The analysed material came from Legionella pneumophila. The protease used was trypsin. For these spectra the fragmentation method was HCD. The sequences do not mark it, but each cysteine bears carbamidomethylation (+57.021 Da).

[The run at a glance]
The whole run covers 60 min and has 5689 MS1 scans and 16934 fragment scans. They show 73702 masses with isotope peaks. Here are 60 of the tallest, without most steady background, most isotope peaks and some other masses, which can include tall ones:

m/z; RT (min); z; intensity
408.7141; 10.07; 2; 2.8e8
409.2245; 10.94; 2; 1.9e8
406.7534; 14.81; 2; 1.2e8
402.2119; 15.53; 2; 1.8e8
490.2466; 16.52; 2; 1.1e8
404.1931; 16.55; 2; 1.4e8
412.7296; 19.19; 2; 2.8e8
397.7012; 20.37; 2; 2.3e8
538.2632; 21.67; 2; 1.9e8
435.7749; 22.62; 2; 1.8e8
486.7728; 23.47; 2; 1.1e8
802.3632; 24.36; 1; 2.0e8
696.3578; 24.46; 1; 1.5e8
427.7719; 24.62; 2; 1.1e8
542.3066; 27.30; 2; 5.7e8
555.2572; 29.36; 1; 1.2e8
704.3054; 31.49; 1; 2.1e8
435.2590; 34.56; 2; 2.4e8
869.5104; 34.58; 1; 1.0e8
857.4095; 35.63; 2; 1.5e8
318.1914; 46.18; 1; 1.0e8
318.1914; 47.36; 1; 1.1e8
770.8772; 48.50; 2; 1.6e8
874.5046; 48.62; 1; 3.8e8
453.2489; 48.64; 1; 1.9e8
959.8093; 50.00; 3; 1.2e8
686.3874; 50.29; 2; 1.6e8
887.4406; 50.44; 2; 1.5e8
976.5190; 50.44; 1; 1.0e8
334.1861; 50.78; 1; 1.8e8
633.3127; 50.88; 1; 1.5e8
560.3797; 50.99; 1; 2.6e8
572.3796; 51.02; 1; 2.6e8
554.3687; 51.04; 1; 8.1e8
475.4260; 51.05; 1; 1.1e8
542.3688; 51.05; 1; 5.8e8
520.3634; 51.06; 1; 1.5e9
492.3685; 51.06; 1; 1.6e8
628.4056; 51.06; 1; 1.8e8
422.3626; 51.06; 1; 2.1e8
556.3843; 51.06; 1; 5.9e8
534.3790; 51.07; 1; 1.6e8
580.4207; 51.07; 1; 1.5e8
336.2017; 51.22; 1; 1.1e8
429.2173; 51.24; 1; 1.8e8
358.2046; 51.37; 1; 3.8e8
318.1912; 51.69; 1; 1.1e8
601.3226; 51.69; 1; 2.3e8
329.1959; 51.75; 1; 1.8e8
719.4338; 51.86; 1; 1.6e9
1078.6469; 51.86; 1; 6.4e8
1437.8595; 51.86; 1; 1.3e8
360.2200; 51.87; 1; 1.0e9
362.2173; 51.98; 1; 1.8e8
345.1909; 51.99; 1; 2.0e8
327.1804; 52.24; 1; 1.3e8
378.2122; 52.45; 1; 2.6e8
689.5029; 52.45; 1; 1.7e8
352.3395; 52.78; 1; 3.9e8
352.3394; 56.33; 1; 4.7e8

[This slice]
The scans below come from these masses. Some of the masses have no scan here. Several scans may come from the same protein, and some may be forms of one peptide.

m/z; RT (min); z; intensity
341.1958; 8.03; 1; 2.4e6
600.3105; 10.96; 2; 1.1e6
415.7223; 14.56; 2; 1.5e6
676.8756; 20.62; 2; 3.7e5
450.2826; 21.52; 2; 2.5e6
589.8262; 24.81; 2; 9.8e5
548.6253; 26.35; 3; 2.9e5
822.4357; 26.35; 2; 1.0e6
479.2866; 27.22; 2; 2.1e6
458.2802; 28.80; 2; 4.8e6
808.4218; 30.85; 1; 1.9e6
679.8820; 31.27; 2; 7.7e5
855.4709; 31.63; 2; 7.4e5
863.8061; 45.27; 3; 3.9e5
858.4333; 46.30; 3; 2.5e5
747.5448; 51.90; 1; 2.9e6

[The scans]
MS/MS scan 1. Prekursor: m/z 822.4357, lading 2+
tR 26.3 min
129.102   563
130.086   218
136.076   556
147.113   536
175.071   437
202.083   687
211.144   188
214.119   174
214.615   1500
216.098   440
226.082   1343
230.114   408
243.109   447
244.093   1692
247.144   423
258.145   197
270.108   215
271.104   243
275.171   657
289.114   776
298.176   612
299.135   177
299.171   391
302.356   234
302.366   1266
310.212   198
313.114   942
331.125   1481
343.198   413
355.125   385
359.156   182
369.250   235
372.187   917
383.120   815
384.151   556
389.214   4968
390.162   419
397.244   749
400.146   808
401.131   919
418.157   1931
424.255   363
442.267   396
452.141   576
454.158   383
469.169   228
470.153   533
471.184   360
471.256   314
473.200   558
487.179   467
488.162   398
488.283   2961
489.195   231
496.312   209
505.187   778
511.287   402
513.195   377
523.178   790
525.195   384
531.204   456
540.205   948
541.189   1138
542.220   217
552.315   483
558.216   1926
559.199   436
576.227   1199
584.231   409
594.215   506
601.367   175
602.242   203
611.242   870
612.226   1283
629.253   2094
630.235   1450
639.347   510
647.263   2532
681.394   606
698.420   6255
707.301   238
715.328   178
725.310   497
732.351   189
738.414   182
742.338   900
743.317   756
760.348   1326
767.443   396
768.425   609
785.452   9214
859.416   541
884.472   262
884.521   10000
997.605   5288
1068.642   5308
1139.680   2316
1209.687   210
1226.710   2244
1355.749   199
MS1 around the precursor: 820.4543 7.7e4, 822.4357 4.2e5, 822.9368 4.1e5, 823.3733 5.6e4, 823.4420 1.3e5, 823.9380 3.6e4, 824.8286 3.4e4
Peak identities:
y1-H2O: 129.102
y1-NH3: 130.086
y1: 147.113
b2: 175.071
SN internal: 202.083
PI internal: 211.144
VN internal: 214.119
NE-CO internal: 216.098
NE-H2O internal: 226.082
SAA internal: 230.114
NQ internal: 243.109
NE internal: 244.093
y2-NH3: 258.145
b3-H2O: 271.104
y2: 275.171
b3: 289.114
SPI internal: 298.176
PIV internal: 310.212
SNE-H2O internal: 313.114
SNE internal: 331.125
SAAI internal: 343.198
ESAA internal: 359.156
y3-NH3: 372.187
y3: 389.214
a4: 390.162
IVSP internal: 397.244
b4-H2O: 400.146
b4-NH3: 401.131
b4: 418.157
PIVN internal: 424.255
y4-NH3: 471.256
b5-H2O: 487.179
b5-NH3: 488.162
y4: 488.283
b5: 505.187
PIVNQ internal: 552.315
b6-H2O: 558.216
b6-NH3: 559.199
b6: 576.227
y5: 601.367
b7-H2O: 629.253
b7-NH3: 630.235
b7: 647.263
y6-NH3: 681.394
y6: 698.420
a8: 732.351
b8-H2O: 742.338
b8-NH3: 743.317
b8: 760.348
y7-H2O: 767.443
y7-NH3: 768.425
y7: 785.452
b9: 859.416
y8: 884.521
y9: 997.605
y10: 1068.642
y11: 1139.680
y12-NH3: 1209.687
y12: 1226.710
y13: 1355.749
Best match: SSNESAAIVSPIVNQK
Conf.: 0.99
Other contenders: n/a
From: HAAAP family serine/threonine permease (JBJ86_05600, A0A2S6F3Y0)

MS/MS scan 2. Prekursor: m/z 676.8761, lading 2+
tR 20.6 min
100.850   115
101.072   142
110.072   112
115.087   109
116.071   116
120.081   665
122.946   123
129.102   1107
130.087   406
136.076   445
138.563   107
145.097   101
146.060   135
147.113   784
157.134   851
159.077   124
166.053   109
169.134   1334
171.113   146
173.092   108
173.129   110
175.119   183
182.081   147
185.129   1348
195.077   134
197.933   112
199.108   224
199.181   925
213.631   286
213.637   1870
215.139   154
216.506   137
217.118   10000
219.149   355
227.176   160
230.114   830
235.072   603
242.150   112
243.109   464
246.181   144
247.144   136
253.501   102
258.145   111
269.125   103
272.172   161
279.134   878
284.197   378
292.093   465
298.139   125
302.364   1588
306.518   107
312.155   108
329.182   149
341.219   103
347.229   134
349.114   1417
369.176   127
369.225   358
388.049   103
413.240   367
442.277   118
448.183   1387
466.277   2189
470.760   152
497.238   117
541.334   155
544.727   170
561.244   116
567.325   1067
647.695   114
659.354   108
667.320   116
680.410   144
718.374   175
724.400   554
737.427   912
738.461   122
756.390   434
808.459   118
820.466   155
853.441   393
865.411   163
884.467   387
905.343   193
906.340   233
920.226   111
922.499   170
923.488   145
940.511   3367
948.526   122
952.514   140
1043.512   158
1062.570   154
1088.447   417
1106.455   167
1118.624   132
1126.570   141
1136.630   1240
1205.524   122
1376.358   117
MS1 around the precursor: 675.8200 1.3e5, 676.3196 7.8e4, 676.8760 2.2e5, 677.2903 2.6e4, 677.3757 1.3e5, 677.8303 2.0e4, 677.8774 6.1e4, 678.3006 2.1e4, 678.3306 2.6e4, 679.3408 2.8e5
Peak identities:
immonium Q: 101.072
y1: 175.119
a2: 199.181
b2: 227.176
y2: 272.172
b3: 341.219
y3: 369.225
y4: 466.277
y5: 567.325
y6: 680.410
y7: 737.427
y8-CH4SO: 820.466
y8: 884.467
y9-CH4SO: 948.526
y10-CH4SO: 1062.570
y10: 1126.570
Best match: LINQM[+15.9949]GITPPPR
Conf.: 0.90
Other contenders: n/a
From: HAAAP family serine/threonine permease (JBJ86_05600, A0A2S6F3Y0)

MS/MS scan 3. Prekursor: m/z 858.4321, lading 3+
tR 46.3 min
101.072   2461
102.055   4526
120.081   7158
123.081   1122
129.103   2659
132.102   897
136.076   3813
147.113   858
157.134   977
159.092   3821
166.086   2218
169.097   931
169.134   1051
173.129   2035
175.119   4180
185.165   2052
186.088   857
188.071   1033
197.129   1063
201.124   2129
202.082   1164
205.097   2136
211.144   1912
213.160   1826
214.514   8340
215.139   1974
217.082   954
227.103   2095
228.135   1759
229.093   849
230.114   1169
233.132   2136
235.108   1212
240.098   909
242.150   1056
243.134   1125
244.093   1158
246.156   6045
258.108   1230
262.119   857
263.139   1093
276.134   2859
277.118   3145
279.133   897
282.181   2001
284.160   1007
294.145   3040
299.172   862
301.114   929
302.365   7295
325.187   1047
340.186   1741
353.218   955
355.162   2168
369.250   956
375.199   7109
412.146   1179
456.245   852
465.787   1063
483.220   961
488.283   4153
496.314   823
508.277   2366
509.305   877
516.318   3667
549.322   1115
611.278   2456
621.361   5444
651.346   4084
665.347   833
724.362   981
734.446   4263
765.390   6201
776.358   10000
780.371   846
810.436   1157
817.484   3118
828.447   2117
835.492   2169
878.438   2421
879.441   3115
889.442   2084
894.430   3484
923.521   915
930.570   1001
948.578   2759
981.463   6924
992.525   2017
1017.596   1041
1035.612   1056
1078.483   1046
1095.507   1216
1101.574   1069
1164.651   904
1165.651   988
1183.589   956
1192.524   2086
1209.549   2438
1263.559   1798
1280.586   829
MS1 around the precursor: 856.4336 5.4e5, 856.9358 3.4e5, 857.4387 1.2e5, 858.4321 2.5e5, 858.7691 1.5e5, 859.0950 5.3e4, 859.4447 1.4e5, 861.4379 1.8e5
Peak identities:
immonium E: 102.055
immonium Y: 136.076
y1: 175.119
b2: 211.144
y2: 246.156
PAI internal: 282.181
b3: 340.186
y3: 375.199
y4: 488.283
PAIIT internal: 496.314
b5: 508.277
b6: 621.361
y5: 651.346
b7: 734.446
y6: 765.390
b8-H2O: 817.484
b8: 835.492
y7: 894.430
b9-H2O: 930.570
b9: 948.578
y8: 981.463
b10-H2O: 1017.596
b10: 1035.612
y9-NH3: 1078.483
y9: 1095.507
b11: 1164.651
b11 isotope: 1165.651
y10-NH3: 1192.524
y10: 1209.549
y11-NH3: 1263.559
y11: 1280.586
Best match: LPEPAIITLSEEANNSENYIEAR
Conf.: 0.99
Other contenders: n/a
From: FkbM family methyltransferase (JBJ86_14445, A0AAN5T2R8)

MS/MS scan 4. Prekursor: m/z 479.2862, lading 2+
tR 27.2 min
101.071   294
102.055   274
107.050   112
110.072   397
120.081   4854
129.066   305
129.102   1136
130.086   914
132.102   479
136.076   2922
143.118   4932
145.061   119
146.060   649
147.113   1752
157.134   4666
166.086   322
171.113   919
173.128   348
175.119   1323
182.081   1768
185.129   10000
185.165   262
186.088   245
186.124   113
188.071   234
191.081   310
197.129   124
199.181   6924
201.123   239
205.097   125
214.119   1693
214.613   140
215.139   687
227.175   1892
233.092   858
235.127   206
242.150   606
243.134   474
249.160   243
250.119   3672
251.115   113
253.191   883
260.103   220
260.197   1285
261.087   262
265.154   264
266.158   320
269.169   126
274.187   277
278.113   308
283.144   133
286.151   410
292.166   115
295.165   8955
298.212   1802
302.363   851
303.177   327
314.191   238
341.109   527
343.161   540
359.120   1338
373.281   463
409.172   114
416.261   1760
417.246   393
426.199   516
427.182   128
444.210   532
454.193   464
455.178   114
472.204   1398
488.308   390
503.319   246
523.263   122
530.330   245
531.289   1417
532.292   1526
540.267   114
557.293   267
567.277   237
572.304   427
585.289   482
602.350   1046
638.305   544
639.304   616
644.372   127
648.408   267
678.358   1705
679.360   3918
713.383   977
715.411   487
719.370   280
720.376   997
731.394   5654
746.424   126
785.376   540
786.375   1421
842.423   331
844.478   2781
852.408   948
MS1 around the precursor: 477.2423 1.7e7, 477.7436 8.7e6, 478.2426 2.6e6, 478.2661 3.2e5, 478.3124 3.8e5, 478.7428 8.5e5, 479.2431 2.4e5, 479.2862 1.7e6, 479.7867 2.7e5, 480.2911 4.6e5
Peak identities:
immonium E: 102.055
y1-H2O: 129.102
y1-NH3: 130.086
y1: 147.113
a2: 199.181
b2: 227.175
y2: 260.197
END-H2O internal: 341.109
NDI internal: 343.161
END internal: 359.120
y3: 373.281
LEND internal: 472.204
y4: 488.308
a5: 557.293
b5-H2O: 567.277
b5: 585.289
y5: 602.350
y6-H2O: 713.383
y6: 731.394
y7: 844.478
Best match: LLENDIIK
Conf.: 0.99
Other contenders: n/a
From: FkbM family methyltransferase (JBJ86_14445, A0AAN5T2R8)

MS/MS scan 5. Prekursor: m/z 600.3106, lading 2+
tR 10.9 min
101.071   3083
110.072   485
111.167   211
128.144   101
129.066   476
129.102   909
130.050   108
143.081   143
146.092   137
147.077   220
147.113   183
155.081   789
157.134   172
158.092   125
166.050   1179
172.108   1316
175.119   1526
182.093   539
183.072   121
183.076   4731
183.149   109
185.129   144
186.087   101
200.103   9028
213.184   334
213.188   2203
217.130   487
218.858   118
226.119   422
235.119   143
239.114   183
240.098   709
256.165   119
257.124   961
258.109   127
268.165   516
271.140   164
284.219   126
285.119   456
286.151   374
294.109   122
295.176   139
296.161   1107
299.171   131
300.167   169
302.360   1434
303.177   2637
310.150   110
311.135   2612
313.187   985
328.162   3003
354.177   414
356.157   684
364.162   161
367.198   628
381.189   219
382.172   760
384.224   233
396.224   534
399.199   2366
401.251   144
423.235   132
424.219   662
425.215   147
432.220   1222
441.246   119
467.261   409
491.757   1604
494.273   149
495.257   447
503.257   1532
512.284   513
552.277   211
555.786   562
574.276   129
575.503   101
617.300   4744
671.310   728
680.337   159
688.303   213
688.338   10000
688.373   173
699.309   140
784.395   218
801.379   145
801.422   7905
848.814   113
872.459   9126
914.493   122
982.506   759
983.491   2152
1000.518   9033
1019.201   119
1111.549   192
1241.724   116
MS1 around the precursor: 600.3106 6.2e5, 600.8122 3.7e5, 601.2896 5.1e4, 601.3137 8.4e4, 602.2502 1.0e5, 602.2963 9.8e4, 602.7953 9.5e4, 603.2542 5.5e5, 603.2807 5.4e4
Peak identities:
immonium Q: 101.071
AL-CO internal: 157.134
y1-NH3: 158.092
a2: 172.108
y1: 175.119
b2-H2O: 182.093
b2-NH3: 183.076
AL internal: 185.129
AN internal: 186.087
b2: 200.103
EQ-H2O internal: 240.098
ALA internal: 256.165
QQ internal: 257.124
EQ internal: 258.109
y2-NH3: 286.151
LAN internal: 299.171
a3: 300.167
y2: 303.177
b3-H2O: 310.150
b3-NH3: 311.135
QAL internal: 313.187
b3: 328.162
b4-H2O: 381.189
b4-NH3: 382.172
QALA internal: 384.224
b4: 399.199
y3: 432.220
QQAL internal: 441.246
y9-H2O^2+: 491.757
b5-H2O: 494.273
b5-NH3: 495.257
y4: 503.257
b5: 512.284
y10-H2O^2+: 555.786
y5: 617.300
y6-NH3: 671.310
b7-NH3: 680.337
y6: 688.338
y7-NH3: 784.395
y7: 801.422
y8: 872.459
y9-H2O: 982.506
y9-NH3: 983.491
y9: 1000.518
y10-NH3: 1111.549
Best match: AQQALANAEQR
Conf.: 0.99
Other contenders: n/a
From: Large ribosomal subunit protein bL9 (rplI, Q5ZV51)

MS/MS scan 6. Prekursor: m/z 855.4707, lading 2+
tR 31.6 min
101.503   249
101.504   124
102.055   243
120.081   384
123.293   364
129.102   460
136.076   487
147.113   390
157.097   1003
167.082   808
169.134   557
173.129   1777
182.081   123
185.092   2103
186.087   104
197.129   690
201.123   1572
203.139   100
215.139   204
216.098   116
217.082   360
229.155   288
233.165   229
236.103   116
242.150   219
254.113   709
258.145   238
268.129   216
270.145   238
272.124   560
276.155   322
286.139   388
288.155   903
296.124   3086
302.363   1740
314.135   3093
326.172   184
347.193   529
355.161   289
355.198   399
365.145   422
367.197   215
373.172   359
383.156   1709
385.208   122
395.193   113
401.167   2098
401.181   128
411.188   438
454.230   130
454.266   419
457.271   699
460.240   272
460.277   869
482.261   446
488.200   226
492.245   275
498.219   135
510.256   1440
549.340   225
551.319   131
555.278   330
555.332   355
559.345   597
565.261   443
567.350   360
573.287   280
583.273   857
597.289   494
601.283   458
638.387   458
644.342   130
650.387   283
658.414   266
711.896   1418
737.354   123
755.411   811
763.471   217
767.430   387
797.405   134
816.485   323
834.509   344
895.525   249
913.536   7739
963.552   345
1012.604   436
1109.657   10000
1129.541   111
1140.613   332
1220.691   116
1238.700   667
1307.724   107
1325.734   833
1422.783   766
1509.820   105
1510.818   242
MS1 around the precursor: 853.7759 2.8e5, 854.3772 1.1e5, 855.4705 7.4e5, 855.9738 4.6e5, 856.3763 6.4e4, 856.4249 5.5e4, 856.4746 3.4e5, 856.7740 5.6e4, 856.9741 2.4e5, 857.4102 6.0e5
Peak identities:
immonium E: 102.055
y1-H2O: 129.102
y1: 147.113
SP-CO internal: 157.097
SP-H2O internal: 167.082
PV-CO internal: 169.134
a2: 173.129
SP internal: 185.092
PV internal: 197.129
b2: 201.123
SE internal: 217.082
SPS-H2O internal: 254.113
y2-H2O: 258.145
b3-H2O: 270.145
SPS internal: 272.124
y2: 276.155
b3: 288.155
PSE-H2O internal: 296.124
PSE internal: 314.135
EPV internal: 326.172
y3: 347.193
VPGT internal: 355.198
b4-H2O: 367.197
b4: 385.208
SPSE internal: 401.167
PSEP internal: 411.188
b5-H2O: 454.230
PGTVV internal: 454.266
y9^2+: 457.271
y4: 460.277
PSEPV internal: 510.256
PVPGTV internal: 551.319
y11^2+: 555.332
y5: 559.345
PGTVVL internal: 567.350
a6: 573.287
b6-H2O: 583.273
b6: 601.283
y6: 658.414
y14^2+: 711.896
y15^2+: 755.411
b8: 797.405
y8: 816.485
y9-H2O: 895.525
y9: 913.536
y10: 1012.604
y11: 1109.657
y12-H2O: 1220.691
y12: 1238.700
y13-H2O: 1307.724
y13: 1325.734
y14: 1422.783
y15: 1509.820
Best match: SISPSEPVPGTVVLAEK
Conf.: 0.99
Other contenders: n/a
From: FkbM family methyltransferase (JBJ86_14445, A0AAN5T2R8)

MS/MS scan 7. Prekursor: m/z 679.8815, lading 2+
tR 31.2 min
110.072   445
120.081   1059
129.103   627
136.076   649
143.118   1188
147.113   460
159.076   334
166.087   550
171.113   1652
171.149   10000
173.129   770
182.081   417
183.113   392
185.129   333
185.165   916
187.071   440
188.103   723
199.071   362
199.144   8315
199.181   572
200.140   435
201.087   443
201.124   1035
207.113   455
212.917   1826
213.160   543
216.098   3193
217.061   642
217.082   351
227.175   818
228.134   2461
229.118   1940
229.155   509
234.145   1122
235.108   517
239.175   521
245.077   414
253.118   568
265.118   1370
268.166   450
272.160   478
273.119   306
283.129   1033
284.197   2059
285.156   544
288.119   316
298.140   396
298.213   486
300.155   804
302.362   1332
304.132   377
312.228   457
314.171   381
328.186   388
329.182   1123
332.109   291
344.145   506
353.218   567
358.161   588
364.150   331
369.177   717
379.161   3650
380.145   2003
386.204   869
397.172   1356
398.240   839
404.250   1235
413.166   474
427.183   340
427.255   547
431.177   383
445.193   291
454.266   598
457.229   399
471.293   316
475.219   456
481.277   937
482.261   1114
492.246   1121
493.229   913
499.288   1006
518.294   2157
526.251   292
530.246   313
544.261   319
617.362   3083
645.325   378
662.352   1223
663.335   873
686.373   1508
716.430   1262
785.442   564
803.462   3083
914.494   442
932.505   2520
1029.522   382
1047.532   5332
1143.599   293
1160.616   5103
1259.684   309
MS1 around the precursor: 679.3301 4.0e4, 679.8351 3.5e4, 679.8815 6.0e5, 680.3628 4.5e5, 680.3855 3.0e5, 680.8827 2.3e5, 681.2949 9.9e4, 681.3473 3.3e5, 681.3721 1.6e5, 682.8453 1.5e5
Peak identities:
y1-H2O: 129.103
GL-CO internal: 143.118
y1: 147.113
GL internal: 171.113
a2: 171.149
LS-CO internal: 173.129
LS-H2O internal: 183.113
VI-CO internal: 185.165
ES-H2O internal: 199.071
b2: 199.144
LS internal: 201.124
VI internal: 213.160
ES internal: 217.082
ID internal: 229.118
y2: 234.145
DE internal: 245.077
NGL internal: 285.156
b3: 312.228
VID internal: 328.186
DES internal: 332.109
IDE internal: 358.161
y4: 404.250
b4: 427.255
DESV internal: 431.177
IDES internal: 445.193
VIDE internal: 457.229
y5: 518.294
y6: 617.362
y7: 716.430
y8: 803.462
y9-H2O: 914.494
y9: 932.505
y10-H2O: 1029.522
y10: 1047.532
y11-NH3: 1143.599
y11: 1160.616
y12: 1259.684
Best match: VVIDESVVNGLSK
Conf.: 0.99
Other contenders: n/a
From: ATP-dependent Clp protease ATP-binding subunit ClpX (clpX, Q5ZUE0)

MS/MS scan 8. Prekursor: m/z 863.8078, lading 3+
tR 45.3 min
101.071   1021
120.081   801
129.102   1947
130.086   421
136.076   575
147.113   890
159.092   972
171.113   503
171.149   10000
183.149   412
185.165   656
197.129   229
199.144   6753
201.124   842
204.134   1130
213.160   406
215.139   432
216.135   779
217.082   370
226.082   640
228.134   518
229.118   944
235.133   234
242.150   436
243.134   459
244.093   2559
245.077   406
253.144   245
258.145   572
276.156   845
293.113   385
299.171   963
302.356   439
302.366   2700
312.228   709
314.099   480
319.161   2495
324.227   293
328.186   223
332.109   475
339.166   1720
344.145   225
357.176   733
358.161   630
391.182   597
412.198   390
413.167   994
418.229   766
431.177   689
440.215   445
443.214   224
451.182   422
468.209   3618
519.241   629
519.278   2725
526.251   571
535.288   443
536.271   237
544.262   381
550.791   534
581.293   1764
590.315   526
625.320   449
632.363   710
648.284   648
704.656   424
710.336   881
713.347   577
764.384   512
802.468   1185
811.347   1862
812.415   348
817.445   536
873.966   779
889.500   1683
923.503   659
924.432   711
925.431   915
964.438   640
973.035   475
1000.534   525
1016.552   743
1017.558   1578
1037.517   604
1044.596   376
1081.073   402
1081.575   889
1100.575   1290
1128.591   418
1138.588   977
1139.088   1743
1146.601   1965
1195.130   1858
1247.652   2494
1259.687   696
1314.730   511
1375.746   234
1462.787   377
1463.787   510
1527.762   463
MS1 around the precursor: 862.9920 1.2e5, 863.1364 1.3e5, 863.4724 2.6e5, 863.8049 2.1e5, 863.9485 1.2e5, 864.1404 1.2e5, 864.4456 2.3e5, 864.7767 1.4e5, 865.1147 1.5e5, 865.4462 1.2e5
Peak identities:
immonium Q: 101.071
y1-H2O: 129.102
y1-NH3: 130.086
immonium Y: 136.076
y1: 147.113
a2: 171.149
b2: 199.144
y2-H2O: 258.145
y2: 276.156
b3: 312.228
DES-H2O internal: 314.099
PIL internal: 324.227
VID internal: 328.186
DES internal: 332.109
IDE internal: 358.161
y3: 391.182
DESV internal: 431.177
y4: 519.241
LIYE internal: 519.278
b6-H2O: 625.320
y5: 648.284
y6: 811.347
y15^2+: 873.966
y16^2+: 923.503
y7: 924.432
y7 isotope: 925.431
y17^2+: 973.035
y18^2+: 1016.552
y8: 1037.517
y19^2+: 1081.073
y19^2+ isotope: 1081.575
y20^2+: 1138.588
y20^2+ isotope: 1139.088
y21^2+: 1195.130
y10: 1247.652
y11: 1375.746
y12: 1462.787
y12 isotope: 1463.787
Best match: VVIDESVVNGLSKPILIYEQDEK as its M+2 isotope
Conf.: 0.99
Other contenders: n/a
From: ATP-dependent Clp protease ATP-binding subunit ClpX (clpX, Q5ZUE0)

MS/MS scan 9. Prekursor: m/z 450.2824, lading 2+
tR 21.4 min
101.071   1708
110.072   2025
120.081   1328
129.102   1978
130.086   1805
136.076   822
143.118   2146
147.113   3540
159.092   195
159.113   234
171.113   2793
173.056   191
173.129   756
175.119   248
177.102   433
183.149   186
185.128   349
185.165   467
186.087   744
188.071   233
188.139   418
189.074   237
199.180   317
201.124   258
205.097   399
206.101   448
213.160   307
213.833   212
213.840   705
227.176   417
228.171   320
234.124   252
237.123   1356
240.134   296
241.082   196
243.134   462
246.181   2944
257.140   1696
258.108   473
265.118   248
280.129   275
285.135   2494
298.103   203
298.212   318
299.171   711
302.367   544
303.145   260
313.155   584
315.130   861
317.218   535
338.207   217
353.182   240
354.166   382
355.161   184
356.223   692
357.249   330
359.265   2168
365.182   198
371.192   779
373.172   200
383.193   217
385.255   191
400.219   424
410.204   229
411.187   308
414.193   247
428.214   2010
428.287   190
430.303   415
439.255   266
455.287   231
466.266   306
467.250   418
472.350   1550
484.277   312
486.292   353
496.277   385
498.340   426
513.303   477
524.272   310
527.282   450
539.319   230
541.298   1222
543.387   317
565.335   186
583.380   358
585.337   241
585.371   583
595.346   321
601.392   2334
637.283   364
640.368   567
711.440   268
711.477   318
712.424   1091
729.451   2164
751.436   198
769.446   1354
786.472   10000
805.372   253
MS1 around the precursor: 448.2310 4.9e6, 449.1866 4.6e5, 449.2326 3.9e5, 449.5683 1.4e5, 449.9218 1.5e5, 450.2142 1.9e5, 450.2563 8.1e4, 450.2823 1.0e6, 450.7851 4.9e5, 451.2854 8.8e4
Peak identities:
immonium Q: 101.071
y1-H2O: 129.102
y1-NH3: 130.086
a2: 143.118
y1: 147.113
b2: 171.113
IV-CO internal: 185.165
GQ internal: 186.087
II-CO internal: 199.180
IV internal: 213.160
II internal: 227.176
y2-H2O: 228.171
EI internal: 243.134
y2: 246.181
QE internal: 258.108
b3: 299.171
GQE internal: 315.130
QEI-H2O internal: 353.182
y6-H2O^2+: 356.223
y3: 359.265
QEI internal: 371.192
a4: 400.219
b4-H2O: 410.204
b4-NH3: 411.187
b4: 428.214
EIIV internal: 455.287
y4: 472.350
QEII internal: 484.277
a5: 513.303
b5-NH3: 524.272
b5: 541.298
y5-H2O: 583.380
y5: 601.392
y6-H2O: 711.440
y6-NH3: 712.424
y6: 729.451
y7-NH3: 769.446
y7: 786.472
Best match: LGQEIIVK
Conf.: 0.99
Other contenders: n/a
From: HAAAP family serine/threonine permease (JBJ86_05600, A0A2S6F3Y0)
Probable co-eluting peptide: TYEKDPAIIAVK (3+), giving b2 265.118, y3 317.218, y4 430.303, y5 543.387, b5 637.283, y7 711.477, b7 805.372

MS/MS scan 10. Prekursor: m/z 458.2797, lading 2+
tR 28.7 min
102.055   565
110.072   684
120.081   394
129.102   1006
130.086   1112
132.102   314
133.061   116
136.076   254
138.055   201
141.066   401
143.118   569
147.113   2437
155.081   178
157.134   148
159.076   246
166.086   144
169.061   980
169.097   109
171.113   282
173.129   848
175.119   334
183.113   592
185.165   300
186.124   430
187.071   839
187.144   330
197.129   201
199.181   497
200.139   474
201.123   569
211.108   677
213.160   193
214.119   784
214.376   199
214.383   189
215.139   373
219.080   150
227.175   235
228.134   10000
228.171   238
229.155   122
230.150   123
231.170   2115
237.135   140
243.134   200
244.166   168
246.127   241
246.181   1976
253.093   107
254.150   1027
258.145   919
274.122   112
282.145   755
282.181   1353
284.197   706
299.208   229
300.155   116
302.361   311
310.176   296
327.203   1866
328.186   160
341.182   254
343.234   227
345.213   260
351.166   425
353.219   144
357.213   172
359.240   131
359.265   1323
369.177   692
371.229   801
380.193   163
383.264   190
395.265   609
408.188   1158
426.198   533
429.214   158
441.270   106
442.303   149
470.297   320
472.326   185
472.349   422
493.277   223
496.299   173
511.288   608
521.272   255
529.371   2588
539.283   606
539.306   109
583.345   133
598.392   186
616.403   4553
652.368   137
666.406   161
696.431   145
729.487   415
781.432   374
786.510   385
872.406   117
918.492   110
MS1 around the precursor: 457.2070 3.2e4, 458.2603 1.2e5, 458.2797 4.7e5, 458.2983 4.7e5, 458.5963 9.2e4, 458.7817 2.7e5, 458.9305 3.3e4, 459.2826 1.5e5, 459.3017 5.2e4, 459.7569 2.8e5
Peak identities:
a1: 102.055
y1-H2O: 129.102
y1-NH3: 130.086
y1: 147.113
a2: 159.076
b2-H2O: 169.061
b2: 187.071
y2-H2O: 228.171
y2-NH3: 229.155
y2: 246.181
GLS internal: 258.145
b3-H2O: 282.145
GII internal: 284.197
b3: 300.155
y3: 359.265
b4-H2O: 369.177
LSGI internal: 371.229
GIIV internal: 383.264
b5-H2O: 426.198
y4: 472.349
y5: 529.371
b6-H2O: 539.283
y6-H2O: 598.392
y6: 616.403
b7-H2O: 652.368
y7: 729.487
y8: 786.510
Best match: EGLSGIIVK
Conf.: 0.99
Other contenders: n/a
From: HAAAP family serine/threonine permease (JBJ86_05600, A0A2S6F3Y0)

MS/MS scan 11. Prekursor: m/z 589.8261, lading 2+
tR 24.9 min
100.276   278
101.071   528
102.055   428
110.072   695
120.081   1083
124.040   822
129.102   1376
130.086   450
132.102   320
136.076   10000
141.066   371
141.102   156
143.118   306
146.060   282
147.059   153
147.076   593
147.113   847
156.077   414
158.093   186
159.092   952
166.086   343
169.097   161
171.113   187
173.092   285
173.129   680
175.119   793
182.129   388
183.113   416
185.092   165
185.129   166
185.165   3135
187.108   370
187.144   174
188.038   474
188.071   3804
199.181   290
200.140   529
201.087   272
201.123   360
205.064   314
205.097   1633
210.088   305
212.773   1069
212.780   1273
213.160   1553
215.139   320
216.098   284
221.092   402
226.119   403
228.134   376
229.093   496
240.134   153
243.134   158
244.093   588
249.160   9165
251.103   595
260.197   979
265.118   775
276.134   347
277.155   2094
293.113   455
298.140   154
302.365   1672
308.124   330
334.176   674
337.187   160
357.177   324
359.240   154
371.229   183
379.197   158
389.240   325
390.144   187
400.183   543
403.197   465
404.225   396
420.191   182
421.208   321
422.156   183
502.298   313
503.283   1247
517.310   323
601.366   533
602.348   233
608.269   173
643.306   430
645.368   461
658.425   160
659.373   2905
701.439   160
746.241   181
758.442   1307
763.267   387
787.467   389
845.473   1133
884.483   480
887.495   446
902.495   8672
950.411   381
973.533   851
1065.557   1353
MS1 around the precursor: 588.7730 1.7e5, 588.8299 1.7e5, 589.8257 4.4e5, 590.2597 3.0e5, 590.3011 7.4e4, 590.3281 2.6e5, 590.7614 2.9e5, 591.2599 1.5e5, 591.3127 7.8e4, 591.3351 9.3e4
Peak identities:
immonium E: 102.055
y1-H2O: 129.102
y1-NH3: 130.086
immonium Y: 136.076
y1: 147.113
SV-H2O internal: 169.097
SV internal: 187.108
EI-CO internal: 215.139
NE-CO internal: 216.098
YG internal: 221.092
EI internal: 243.134
NE internal: 244.093
a2: 249.160
y2: 260.197
b2: 277.155
YGS internal: 308.124
b3: 334.176
NEI internal: 357.177
y3-H2O: 371.229
y3: 389.240
GVNE internal: 400.183
b4-H2O: 403.197
b4: 421.208
y4: 503.283
y5: 602.348
y6: 659.373
y7: 758.442
y8: 845.473
y9-H2O: 884.483
y9: 902.495
y10: 1065.557
Best match: LYGSVGVNEIK
Conf.: 0.99
Other contenders: n/a
From: Large ribosomal subunit protein bL9 (rplI, Q5ZV51)

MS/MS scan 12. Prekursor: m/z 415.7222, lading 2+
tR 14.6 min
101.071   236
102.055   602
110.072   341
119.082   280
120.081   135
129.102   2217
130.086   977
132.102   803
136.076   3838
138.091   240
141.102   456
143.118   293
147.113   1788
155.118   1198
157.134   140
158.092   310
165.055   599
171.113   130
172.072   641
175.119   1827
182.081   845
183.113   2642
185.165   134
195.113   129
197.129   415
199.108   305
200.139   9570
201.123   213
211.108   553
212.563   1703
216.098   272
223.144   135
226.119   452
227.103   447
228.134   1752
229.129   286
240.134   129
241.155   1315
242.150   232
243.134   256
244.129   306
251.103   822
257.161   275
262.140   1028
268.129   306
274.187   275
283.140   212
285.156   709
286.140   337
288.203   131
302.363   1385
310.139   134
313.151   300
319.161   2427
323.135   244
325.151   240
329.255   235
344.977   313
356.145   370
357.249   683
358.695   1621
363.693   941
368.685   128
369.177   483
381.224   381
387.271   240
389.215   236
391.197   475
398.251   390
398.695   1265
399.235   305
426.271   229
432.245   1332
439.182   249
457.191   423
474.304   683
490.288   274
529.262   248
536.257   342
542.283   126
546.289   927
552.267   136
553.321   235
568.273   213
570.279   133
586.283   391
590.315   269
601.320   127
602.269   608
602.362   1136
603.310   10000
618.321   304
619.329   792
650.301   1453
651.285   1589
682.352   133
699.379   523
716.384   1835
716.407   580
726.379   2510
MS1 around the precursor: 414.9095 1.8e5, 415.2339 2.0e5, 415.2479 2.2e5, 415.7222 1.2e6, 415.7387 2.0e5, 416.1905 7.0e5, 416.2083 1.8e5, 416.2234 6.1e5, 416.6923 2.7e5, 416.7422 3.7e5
Peak identities:
y1-H2O: 129.102
y1-NH3: 130.086
LG-CO internal: 143.118
y1: 147.113
LG internal: 171.113
GN internal: 172.072
a2: 200.139
b2-NH3: 211.108
b2: 228.134
y2-H2O: 244.129
a3: 257.161
y2: 262.140
b3-NH3: 268.129
b3: 285.156
LGD internal: 286.140
y3: 319.161
y4: 432.245
y5-NH3: 529.262
y5: 546.289
y6-NH3: 586.283
y6: 603.310
Best match: NLGNLGDK
Conf.: 0.99
Other contenders: n/a
From: Large ribosomal subunit protein bL9 (rplI, Q5ZV51)

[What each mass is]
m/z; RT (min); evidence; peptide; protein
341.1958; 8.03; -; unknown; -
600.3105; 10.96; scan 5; AQQALANAEQR; rplI
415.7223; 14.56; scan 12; NLGNLGDK; rplI
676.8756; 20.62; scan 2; LINQM[+15.9949]GITPPPR; HAAAP family serine/threonine permease (A0A2S6F3Y0)
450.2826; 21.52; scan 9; LGQEIIVK; HAAAP family serine/threonine permease (A0A2S6F3Y0)
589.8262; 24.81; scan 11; LYGSVGVNEIK; rplI
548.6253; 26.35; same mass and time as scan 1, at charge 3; SSNESAAIVSPIVNQK; HAAAP family serine/threonine permease (A0A2S6F3Y0)
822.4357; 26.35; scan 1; SSNESAAIVSPIVNQK; HAAAP family serine/threonine permease (A0A2S6F3Y0)
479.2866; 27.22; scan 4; LLENDIIK; FkbM family methyltransferase (A0AAN5T2R8)
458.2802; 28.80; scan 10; EGLSGIIVK; HAAAP family serine/threonine permease (A0A2S6F3Y0)
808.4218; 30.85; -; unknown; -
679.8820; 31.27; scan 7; VVIDESVVNGLSK; clpX
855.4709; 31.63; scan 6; SISPSEPVPGTVVLAEK; FkbM family methyltransferase (A0AAN5T2R8)
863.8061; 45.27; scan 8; VVIDESVVNGLSKPILIYEQDEK as its M+2 isotope; clpX
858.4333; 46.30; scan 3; LPEPAIITLSEEANNSENYIEAR; FkbM family methyltransferase (A0AAN5T2R8)
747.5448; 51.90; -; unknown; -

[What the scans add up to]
- Scans 1, 2, 9 and 10: 4 peptides of HAAAP family serine/threonine permease (JBJ86_05600, A0A2S6F3Y0). These scans cover residues 24-39, 153-164, 181-188 and 350-358 of its 453 residues.
- Scans 3, 4 and 6: 3 peptides of FkbM family methyltransferase (JBJ86_14445, A0AAN5T2R8). These scans cover residues 280-302, 336-343 and 614-630 of its 630 residues.
- Scans 5, 11 and 12: 3 peptides of Large ribosomal subunit protein bL9 (rplI, Q5ZV51). These scans cover residues 11-18, 58-68 and 89-99 of its 149 residues.
- Scans 7 and 8: 2 peptides of ATP-dependent Clp protease ATP-binding subunit ClpX (clpX, Q5ZUE0). These scans cover residues 394-416 of its 424 residues.